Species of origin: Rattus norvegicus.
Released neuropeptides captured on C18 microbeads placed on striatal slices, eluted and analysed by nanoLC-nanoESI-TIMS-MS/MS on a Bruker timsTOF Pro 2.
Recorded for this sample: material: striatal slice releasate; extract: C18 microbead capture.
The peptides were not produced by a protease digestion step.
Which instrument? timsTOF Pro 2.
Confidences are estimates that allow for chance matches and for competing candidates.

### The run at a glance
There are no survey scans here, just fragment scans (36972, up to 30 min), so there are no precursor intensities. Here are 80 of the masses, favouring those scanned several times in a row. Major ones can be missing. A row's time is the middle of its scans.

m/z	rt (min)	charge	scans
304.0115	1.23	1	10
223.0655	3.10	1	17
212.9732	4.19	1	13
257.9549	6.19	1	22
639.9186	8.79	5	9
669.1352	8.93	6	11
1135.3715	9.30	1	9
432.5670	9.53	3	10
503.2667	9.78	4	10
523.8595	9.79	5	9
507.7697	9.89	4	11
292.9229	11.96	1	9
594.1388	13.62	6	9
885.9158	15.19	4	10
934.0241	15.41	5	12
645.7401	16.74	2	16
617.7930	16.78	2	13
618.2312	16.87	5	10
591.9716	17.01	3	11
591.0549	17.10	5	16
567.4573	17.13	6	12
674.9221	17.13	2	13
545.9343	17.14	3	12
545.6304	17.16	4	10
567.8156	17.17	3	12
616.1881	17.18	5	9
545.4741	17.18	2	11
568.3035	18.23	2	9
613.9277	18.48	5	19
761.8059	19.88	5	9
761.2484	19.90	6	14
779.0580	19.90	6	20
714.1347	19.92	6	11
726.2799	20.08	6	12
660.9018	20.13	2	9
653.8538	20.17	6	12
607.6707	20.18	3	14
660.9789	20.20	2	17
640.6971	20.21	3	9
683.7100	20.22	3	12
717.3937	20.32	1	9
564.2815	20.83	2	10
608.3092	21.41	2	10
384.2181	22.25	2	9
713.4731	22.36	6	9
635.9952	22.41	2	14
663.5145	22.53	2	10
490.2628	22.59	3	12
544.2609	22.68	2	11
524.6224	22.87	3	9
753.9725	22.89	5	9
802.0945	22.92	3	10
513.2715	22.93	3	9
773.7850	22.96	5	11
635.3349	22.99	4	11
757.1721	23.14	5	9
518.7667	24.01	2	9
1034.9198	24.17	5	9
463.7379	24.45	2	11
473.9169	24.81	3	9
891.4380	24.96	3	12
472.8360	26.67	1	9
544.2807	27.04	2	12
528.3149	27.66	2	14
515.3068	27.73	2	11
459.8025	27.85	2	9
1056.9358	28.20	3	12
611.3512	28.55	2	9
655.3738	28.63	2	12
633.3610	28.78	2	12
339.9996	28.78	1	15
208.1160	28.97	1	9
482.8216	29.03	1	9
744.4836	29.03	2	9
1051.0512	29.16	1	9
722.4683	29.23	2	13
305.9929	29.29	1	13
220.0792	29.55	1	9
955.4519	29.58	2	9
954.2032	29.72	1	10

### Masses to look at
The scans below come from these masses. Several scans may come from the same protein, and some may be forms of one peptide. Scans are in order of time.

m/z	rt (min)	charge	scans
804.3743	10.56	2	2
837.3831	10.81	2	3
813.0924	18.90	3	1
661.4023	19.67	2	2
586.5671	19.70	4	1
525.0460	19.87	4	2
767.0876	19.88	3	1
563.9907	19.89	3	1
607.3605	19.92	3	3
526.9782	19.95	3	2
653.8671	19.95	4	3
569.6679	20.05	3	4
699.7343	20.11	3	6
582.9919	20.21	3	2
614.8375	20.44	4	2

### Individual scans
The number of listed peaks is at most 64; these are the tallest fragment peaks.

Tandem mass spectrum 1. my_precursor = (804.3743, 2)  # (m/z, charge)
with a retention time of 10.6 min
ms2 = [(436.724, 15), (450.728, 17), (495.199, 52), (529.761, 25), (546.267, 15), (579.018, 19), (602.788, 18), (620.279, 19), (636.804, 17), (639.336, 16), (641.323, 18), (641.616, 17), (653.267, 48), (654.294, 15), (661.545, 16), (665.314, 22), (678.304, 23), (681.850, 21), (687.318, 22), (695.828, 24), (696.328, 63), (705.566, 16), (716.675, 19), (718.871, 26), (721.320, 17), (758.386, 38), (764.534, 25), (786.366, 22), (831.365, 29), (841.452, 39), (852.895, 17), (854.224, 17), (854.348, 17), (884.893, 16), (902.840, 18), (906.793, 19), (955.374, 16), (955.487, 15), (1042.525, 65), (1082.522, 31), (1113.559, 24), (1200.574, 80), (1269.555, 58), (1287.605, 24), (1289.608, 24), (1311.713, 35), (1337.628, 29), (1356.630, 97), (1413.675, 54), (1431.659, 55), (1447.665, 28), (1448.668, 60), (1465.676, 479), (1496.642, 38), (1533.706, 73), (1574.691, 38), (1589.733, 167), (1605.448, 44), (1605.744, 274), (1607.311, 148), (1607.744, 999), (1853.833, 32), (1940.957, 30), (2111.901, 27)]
Match: AAPSTGRISNSASSSGTG - 0.99
From: PDZ and LIM domain protein 5 (Pdlim5, Q62920)
Peak labels: y6 at 495.199 | y8 at 653.267 | y10 at 854.348 | y16 at 1465.676 | b7 at 641.323 | b9 at 841.452 | b10 at 955.487 | b11 at 1042.525 | b12 at 1113.559 | b13 at 1200.574 | b14 at 1287.605 | b16 at 1431.659 | y16-H2O at 1447.665 | y16-NH3 at 1448.668 | b15-H2O at 1356.630 | b16-H2O at 1413.675 | parent at 1607.744

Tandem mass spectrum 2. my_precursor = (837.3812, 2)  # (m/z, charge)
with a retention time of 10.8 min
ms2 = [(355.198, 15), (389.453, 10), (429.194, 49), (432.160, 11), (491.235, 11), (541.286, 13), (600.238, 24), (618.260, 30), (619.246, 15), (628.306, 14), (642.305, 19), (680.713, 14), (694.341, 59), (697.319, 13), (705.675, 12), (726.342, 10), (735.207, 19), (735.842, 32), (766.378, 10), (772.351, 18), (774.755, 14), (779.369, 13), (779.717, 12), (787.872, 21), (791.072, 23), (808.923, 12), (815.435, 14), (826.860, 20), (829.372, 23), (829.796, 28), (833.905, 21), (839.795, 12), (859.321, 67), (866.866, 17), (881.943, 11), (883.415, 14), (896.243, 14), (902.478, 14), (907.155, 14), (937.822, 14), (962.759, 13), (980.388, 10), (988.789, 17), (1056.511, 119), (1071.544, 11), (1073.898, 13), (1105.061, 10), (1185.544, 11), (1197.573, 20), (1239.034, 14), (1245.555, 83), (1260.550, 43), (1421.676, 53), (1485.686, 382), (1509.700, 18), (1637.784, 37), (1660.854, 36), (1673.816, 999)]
Match: TSPQGM(+15.99)PQHPPAPQGQ - 0.90
From: Far upstream element-binding protein 1 (Fubp1, Q32PX7)
Peak labels: y4 at 429.194 | y7 at 694.341 | y10 at 1056.511 | y12 at 1260.550 | y14 at 1485.686 | b6 at 618.260 | b9 at 980.388 | b12 at 1245.555 | b14++ at 735.842 | y14-CH4SO at 1421.676 | b6-H2O at 600.238 | b7-H2O at 697.319 | b8-CH4SO at 779.369 | b15-H2O at 1509.700 | internal PQHPPA at 628.306

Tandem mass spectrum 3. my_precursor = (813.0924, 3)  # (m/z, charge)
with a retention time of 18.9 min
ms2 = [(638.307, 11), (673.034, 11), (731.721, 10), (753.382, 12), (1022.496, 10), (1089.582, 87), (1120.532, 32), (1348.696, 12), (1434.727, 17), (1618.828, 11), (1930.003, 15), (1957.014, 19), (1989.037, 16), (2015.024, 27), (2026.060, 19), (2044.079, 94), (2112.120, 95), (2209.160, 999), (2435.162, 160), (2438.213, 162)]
Match: EVPPGPPRYQQVPTDALANKLF - 0.60
From: La ribonucleoprotein 1, translational regulator (Larp1, A0A8I6GJC3), if the peptide is right
Peak labels: y10 at 1089.582 | y18 at 2015.024 | y19 at 2112.120 | y20 at 2209.160 | b12 at 1348.696

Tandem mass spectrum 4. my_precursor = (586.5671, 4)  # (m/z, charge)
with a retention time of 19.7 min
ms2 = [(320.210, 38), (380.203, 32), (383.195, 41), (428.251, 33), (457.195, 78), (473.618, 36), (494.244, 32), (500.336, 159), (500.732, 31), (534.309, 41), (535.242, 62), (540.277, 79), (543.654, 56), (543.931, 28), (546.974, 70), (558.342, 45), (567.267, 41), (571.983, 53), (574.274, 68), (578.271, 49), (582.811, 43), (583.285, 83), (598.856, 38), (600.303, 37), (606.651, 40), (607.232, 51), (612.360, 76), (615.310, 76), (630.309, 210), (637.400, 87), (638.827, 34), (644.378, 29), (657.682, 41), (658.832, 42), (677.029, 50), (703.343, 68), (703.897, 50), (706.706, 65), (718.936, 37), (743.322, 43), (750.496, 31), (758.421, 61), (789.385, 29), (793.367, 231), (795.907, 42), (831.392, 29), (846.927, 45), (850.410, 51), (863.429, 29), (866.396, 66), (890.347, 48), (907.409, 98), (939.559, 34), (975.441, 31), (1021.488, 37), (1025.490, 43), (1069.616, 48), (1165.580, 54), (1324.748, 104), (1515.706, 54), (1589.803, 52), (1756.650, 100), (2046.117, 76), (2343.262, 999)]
Match: GRTLSDYNIQKESTLHLVLR - 0.99
From: Ubiquitin-ribosomal protein eL40 fusion protein (Uba52, P62986) (or a close relative)
Peak labels: y4 at 500.336 | y5 at 637.400 | y6 at 750.496 | y9++ at 534.309 | y12++ at 718.936 | y14+++ at 571.983 | y17+++ at 677.029 | b4 at 428.251 | b6 at 630.309 | b7 at 793.367 | b8 at 907.409 | b11++ at 638.827 | b12++ at 703.343 | b16+++ at 615.310 | parent at 2343.262

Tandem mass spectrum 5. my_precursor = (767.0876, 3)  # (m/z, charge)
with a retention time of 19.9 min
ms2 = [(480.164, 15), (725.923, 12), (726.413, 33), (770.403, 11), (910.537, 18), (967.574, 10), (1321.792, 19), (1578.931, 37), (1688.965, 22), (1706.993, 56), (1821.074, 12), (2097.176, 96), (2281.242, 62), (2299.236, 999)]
Match: SDYNIQKESTLHLVLRLRGG - 0.90
From: Ubiquitin-ribosomal protein eL40 fusion protein (Uba52, P62986) (or a close relative)
Peak labels: y12 at 1321.792 | y13++ at 725.923 | y14 at 1578.931 | y15 at 1706.993 | y16++ at 910.537 | y17++ at 967.574 | y18 at 2097.176 | b4 at 480.164 | y15-H2O at 1688.965 | parent at 2299.236

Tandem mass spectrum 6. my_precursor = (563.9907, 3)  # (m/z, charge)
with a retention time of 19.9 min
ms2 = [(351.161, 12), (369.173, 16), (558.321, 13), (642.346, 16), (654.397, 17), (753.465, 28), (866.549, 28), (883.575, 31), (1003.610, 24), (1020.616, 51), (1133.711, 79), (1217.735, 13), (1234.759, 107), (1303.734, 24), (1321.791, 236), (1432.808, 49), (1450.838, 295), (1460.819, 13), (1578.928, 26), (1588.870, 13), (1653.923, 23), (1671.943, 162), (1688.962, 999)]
Match: (-17.03)-QKESTLHLVLRLRGG - 0.99
From: Ubiquitin-ribosomal protein eL40 fusion protein (Uba52, P62986) (or a close relative)
Peak labels: y8 at 883.575 | y10 at 1133.711 | y11 at 1234.759 | y12 at 1321.791 | y13 at 1450.838 | y14 at 1578.928 | b3 at 369.173 | y6-NH3 at 654.397 | y7-NH3 at 753.465 | y8-NH3 at 866.549 | y9-NH3 at 1003.610 | y11-NH3 at 1217.735 | b3-H2O at 351.161 | parent-NH3+++ at 558.321

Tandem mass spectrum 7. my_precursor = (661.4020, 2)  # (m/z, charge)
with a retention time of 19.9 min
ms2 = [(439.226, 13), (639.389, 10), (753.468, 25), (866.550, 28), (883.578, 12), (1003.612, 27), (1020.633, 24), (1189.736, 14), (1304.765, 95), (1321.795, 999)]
Match: STLHLVLRLRGG - 0.90
From: Ubiquitin-ribosomal protein eL40 fusion protein (Uba52, P62986) (or a close relative)
Peak labels: y8 at 883.578 | y9 at 1020.633 | b4 at 439.226 | b10 at 1189.736 | y7-NH3 at 753.468 | y8-NH3 at 866.550 | y9-NH3 at 1003.612 | parent at 1321.795

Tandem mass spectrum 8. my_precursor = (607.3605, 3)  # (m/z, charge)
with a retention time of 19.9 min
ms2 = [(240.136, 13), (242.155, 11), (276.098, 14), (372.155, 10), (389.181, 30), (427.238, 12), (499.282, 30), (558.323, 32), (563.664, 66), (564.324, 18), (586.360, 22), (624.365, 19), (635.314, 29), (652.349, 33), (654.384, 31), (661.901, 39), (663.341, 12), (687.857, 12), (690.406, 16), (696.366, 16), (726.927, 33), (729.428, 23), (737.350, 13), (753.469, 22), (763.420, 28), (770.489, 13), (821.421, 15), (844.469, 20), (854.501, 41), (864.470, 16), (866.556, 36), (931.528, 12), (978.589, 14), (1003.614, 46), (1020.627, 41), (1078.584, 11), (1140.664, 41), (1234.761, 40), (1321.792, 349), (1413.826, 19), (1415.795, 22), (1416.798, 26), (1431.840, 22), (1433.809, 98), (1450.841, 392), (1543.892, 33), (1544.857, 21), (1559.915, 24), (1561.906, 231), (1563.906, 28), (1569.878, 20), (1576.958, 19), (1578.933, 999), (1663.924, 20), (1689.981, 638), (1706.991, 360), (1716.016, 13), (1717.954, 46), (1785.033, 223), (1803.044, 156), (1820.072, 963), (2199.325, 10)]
Relative to scan 5, this peptide measures about 479.18 Da lighter. Shared peaks include scan 5's y12, y14 and y15.
Match: IQKESTLHLVLRLRGG - 0.90
From: Ubiquitin-ribosomal protein eL40 fusion protein (Uba52, P62986) (or a close relative)
Peak labels: y7 at 770.489 | y9 at 1020.627 | y11 at 1234.761 | y12 at 1321.792 | y13 at 1450.841 | y14 at 1578.933 | y15 at 1706.991 | b4 at 499.282 | y6-NH3 at 654.384 | y7-NH3 at 753.469 | y8-NH3 at 866.556 | y9-NH3 at 1003.614 | y13-NH3 at 1433.809 | y14-NH3 at 1561.906 | y15-NH3 at 1689.981 | parent at 1820.072

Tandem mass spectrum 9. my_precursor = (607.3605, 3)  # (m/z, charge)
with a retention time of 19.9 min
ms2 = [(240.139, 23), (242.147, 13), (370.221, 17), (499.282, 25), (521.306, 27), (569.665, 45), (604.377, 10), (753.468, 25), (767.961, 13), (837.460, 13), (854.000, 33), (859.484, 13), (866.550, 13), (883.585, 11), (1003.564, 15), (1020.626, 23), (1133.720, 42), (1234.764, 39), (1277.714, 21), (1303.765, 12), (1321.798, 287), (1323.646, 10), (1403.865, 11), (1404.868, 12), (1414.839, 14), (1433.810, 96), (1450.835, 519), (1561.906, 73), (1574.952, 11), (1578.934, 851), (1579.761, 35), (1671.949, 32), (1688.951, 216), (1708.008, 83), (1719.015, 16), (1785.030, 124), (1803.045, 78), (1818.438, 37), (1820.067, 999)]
The same precursor as scan 8 and at about the same time. The peaks in common include scan 8's b4, y9, y11, y12, y13 and y14.
Match: IQKESTLHLVLRLRGG - 0.99
From: Ubiquitin-ribosomal protein eL40 fusion protein (Uba52, P62986) (or a close relative)
Peak labels: y8 at 883.585 | y9 at 1020.626 | y10 at 1133.720 | y11 at 1234.764 | y12 at 1321.798 | y13 at 1450.835 | y14 at 1578.934 | y15++ at 854.000 | y15+++ at 569.665 | b2 at 242.147 | b4 at 499.282 | y7-NH3 at 753.468 | y8-NH3 at 866.550 | y13-NH3 at 1433.810 | y14-NH3 at 1561.906 | parent at 1820.067

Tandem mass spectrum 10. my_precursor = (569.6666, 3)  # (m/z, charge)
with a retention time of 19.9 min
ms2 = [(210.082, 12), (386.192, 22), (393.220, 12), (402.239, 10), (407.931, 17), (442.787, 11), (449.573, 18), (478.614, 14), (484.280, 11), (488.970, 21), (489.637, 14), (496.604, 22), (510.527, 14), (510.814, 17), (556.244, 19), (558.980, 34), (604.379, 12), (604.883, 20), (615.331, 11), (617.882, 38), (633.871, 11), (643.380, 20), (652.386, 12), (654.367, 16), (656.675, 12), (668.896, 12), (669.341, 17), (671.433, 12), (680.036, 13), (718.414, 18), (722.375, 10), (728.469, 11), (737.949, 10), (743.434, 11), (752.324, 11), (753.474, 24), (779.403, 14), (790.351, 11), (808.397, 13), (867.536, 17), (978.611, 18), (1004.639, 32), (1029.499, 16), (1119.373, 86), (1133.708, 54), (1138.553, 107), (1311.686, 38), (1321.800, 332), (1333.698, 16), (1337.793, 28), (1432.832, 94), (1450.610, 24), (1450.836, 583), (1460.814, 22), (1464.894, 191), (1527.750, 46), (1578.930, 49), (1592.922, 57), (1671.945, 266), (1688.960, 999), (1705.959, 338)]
Relative to scan 6, the neutral mass is about 17.03 Da heavier. Recurring here: scan 6's y10, y12, y13 and y14. Moved by the same mass: that scan's b3 to 386.192.
Match: QKESTLHLVLRLRGG - 0.99
From: Ubiquitin-ribosomal protein eL40 fusion protein (Uba52, P62986) (or a close relative)
Peak labels: y4 at 402.239 | y6 at 671.433 | y9++ at 510.814 | y10 at 1133.708 | y11++ at 617.882 | y12 at 1321.800 | y13 at 1450.836 | y13+++ at 484.280 | y14 at 1578.930 | b3 at 386.192 | y7-NH3 at 753.474 | y12-H2O++ at 652.386 | y13-H2O at 1432.832 | b6-H2O at 669.341

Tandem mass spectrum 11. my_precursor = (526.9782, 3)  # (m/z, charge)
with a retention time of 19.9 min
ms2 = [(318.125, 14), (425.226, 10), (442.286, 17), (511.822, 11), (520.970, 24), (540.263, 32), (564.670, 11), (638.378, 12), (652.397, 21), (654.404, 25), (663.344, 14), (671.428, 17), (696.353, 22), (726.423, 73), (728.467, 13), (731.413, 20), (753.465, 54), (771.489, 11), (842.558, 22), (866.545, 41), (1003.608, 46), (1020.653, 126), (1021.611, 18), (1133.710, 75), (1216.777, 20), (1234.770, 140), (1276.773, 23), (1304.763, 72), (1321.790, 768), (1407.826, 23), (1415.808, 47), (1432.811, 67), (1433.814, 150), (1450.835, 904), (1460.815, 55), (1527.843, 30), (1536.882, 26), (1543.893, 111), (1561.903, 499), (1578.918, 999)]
Against scan 10, the neutral mass is about 128.07 Da lighter. Shared peaks include that scan's y6, y10, y12 and y13.
Match: KESTLHLVLRLRGG - 0.99
From: Ubiquitin-ribosomal protein eL40 fusion protein (Uba52, P62986) (or a close relative)
Peak labels: y6 at 671.428 | y8++ at 442.286 | y9 at 1020.653 | y10 at 1133.710 | y11 at 1234.770 | y12 at 1321.790 | y13 at 1450.835 | b6 at 696.353 | b9 at 1021.611 | y6-NH3 at 654.404 | y7-NH3 at 753.465 | y8-NH3 at 866.545 | y11-H2O at 1216.777 | y12-NH3 at 1304.763 | y12-H2O++ at 652.397 | y13-H2O at 1432.811 | y13-NH3 at 1433.814 | b9-H2O at 1003.608 | parent-H2O+++ at 520.970 | parent at 1578.918 | internal EST at 318.125

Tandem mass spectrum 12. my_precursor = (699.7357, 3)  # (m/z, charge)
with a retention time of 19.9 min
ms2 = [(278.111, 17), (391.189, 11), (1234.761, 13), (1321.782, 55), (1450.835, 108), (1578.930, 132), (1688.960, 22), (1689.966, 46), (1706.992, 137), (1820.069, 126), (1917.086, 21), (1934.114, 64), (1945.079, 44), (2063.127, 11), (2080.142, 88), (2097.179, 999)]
Compared with scan 5, this peptide measures about 202.06 Da lighter. Shared peaks include scan 5's y12, y14 and y15. Shifted by that mass: scan 5's b4 to 278.111 (b2 here).
Match: YNIQKESTLHLVLRLRGG - 0.90
From: Ubiquitin-ribosomal protein eL40 fusion protein (Uba52, P62986) (or a close relative)
Peak labels: y11 at 1234.761 | y12 at 1321.782 | y13 at 1450.835 | y14 at 1578.930 | y15 at 1706.992 | y16 at 1820.069 | y17 at 1934.114 | b2 at 278.111 | y15-NH3 at 1689.966 | y17-NH3 at 1917.086 | parent at 2097.179

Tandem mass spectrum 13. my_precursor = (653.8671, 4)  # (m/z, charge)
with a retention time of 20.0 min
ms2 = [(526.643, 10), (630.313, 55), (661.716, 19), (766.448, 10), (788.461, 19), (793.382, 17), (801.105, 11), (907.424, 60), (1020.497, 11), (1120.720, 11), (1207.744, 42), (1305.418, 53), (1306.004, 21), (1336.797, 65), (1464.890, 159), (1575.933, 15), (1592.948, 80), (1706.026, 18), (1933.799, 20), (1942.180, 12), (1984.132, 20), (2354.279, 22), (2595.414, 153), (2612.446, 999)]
Against scan 4, this peptide measures about 269.20 Da heavier. Shared peaks include that scan's b6, b7 and b8. Moved by the same mass, divided by the ion's charge: that scan's y14+++ to 661.716 (y16+++ here).
Match: GRTLSDYNIQKESTLHLVLRLR - 0.90
From: Ubiquitin-ribosomal protein eL40 fusion protein (Uba52, P62986) (or a close relative)
Peak labels: y9 at 1120.720 | y10 at 1207.744 | y11 at 1336.797 | y12 at 1464.890 | y13 at 1592.948 | y14 at 1706.026 | y16+++ at 661.716 | b6 at 630.313 | b7 at 793.382 | b8 at 907.424 | b9 at 1020.497 | y13-NH3 at 1575.933 | y13-NH3++ at 788.461 | parent at 2612.446

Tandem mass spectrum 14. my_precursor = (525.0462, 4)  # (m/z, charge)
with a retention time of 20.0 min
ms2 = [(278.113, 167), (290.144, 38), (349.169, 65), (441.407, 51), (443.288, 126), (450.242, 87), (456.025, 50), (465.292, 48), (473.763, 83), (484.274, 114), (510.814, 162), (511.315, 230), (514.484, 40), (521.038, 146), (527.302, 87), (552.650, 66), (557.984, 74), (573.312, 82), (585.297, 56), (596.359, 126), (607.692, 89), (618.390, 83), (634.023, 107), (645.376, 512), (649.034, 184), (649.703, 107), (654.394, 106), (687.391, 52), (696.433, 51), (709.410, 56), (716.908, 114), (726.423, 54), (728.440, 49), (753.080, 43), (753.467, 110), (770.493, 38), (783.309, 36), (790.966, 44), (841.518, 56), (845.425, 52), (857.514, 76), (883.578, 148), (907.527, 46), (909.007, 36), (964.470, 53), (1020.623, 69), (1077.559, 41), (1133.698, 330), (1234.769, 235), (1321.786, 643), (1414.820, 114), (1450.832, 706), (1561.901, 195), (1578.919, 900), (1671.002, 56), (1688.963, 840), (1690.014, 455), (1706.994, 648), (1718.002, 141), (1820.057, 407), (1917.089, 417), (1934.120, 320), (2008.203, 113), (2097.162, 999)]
Same neutral mass as scan 12, in a different charge state and at about the same time. Recurring here: scan 12's b2, y11, y12, y13, y14, y15, y16 and y17.
Match: YNIQKESTLHLVLRLRGG - 0.99
From: Ubiquitin-ribosomal protein eL40 fusion protein (Uba52, P62986) (or a close relative)
Peak labels: y7 at 770.493 | y8 at 883.578 | y9 at 1020.623 | y9++ at 510.814 | y10 at 1133.698 | y11 at 1234.769 | y12 at 1321.786 | y13 at 1450.832 | y13+++ at 484.274 | y14 at 1578.919 | y15 at 1706.994 | y16 at 1820.057 | y17 at 1934.120 | y17+++ at 645.376 | b2 at 278.113 | b8 at 964.470 | b9 at 1077.559 | y6-NH3 at 654.394 | y7-NH3 at 753.467 | y13-H2O++ at 716.908 | y14-NH3 at 1561.901 | y15-H2O at 1688.963 | y15-NH3 at 1690.014 | y17-NH3 at 1917.089 | b7-H2O at 845.425 | parent at 2097.162

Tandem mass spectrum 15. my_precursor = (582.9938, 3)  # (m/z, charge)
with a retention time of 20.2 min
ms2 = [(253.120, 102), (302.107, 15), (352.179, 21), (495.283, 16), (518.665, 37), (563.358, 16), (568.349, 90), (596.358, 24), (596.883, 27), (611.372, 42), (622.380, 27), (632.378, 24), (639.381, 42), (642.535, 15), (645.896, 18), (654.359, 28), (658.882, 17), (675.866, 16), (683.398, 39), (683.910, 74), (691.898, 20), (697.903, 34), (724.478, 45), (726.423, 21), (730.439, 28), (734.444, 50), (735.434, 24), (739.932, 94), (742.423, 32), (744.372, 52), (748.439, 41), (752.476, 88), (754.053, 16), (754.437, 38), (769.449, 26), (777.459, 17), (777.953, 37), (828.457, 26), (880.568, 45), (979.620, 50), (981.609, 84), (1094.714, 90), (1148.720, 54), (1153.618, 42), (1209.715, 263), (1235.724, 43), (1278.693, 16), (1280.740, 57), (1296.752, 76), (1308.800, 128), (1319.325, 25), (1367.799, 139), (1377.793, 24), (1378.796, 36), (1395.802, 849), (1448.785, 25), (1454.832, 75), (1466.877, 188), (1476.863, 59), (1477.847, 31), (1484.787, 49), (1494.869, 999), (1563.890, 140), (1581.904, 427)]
Match: (+42.01)-AGRKLALKTIDWVSF - 0.99
From: ATP synthase peripheral stalk subunit d, mitochondrial (Atp5pd, P31399)
Peak labels: y2 at 253.120 | y3 at 352.179 | b5 at 568.349 | b6 at 639.381 | b7 at 752.476 | b8 at 880.568 | b9 at 981.609 | b10 at 1094.714 | b11 at 1209.715 | b12 at 1395.802 | b13 at 1494.869 | b14 at 1581.904 | b6-NH3 at 622.380 | b7-H2O at 734.444 | b7-NH3 at 735.434 | b11-H2O++ at 596.358 | b12-H2O at 1377.793 | b12-NH3 at 1378.796 | b13-H2O at 1476.863 | b13-NH3 at 1477.847 | b14-H2O at 1563.890 | a7 at 724.478 | a12 at 1367.799 | a13 at 1466.877 | internal DW at 302.107

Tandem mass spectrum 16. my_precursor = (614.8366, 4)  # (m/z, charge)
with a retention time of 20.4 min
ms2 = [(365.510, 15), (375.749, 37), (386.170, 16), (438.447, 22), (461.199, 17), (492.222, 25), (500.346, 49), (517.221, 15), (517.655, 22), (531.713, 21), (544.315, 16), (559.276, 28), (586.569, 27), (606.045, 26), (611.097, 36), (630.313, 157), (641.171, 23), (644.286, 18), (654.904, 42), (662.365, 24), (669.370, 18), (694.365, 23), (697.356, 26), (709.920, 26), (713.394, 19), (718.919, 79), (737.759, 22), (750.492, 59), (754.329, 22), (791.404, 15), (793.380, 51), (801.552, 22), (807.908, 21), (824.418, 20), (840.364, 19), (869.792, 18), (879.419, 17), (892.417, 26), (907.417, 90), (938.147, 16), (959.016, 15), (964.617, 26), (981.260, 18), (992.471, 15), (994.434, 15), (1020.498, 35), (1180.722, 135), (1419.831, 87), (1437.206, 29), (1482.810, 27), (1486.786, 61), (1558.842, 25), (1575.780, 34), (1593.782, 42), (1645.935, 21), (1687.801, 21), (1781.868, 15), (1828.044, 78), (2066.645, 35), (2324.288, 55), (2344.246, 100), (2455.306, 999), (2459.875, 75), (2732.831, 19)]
Compared with scan 4, this peptide measures about 113.08 Da heavier. Shared peaks include that scan's b6, b7 and b8. Moved by the same mass: that scan's y5 to 750.492 (y6 here).
Match: GRTLSDYNIQKESTLHLVLRL - 0.99
From: Ubiquitin-ribosomal protein eL40 fusion protein (Uba52, P62986) (or a close relative)
Peak labels: y4 at 500.346 | y6 at 750.492 | y6++ at 375.749 | y8 at 964.617 | y10 at 1180.722 | y11++ at 654.904 | y12++ at 718.919 | b6 at 630.313 | b7 at 793.380 | b8 at 907.417 | b9 at 1020.498 | b14 at 1593.782 | y12-NH3 at 1419.831 | y12-H2O++ at 709.920 | y14-H2O at 1645.935 | b14-H2O at 1575.780 | a8 at 879.419

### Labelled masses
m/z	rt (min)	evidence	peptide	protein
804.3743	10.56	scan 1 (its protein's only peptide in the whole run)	AAPSTGRISNSASSSGTG	Pdlim5 (rests on one peptide)
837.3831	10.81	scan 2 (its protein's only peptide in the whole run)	TSPQGM(+15.99)PQHPPAPQGQ	Fubp1 (rests on one peptide)
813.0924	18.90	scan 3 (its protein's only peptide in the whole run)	EVPPGPPRYQQVPTDALANKLF (uncertain)	Larp1, if the peptide is right (rests on one peptide)
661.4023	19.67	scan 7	STLHLVLRLRGG	Uba52 (or a close relative)
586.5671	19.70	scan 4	GRTLSDYNIQKESTLHLVLR	Uba52 (or a close relative)
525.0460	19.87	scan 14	YNIQKESTLHLVLRLRGG	Uba52 (or a close relative)
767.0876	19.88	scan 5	SDYNIQKESTLHLVLRLRGG	Uba52 (or a close relative)
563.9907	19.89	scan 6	(-17.03)-QKESTLHLVLRLRGG	Uba52 (or a close relative)
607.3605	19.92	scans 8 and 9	IQKESTLHLVLRLRGG	Uba52 (or a close relative)
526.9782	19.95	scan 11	KESTLHLVLRLRGG	Uba52 (or a close relative)
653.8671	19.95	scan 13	GRTLSDYNIQKESTLHLVLRLR	Uba52 (or a close relative)
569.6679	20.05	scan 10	QKESTLHLVLRLRGG	Uba52 (or a close relative)
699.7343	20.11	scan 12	YNIQKESTLHLVLRLRGG	Uba52 (or a close relative)
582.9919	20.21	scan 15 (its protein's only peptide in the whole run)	(+42.01)-AGRKLALKTIDWVSF	Atp5pd (rests on one peptide)
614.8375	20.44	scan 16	GRTLSDYNIQKESTLHLVLRL	Uba52 (or a close relative)

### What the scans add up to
- Scans 4, 5, 6, 7, 8, 9, 10, 11, 12, 13, 14 and 16: 9 peptides of Ubiquitin-ribosomal protein eL40 fusion protein (Uba52, P62986). These scans cover residues 53-76 of its 128 residues. Each could also come from a close relative.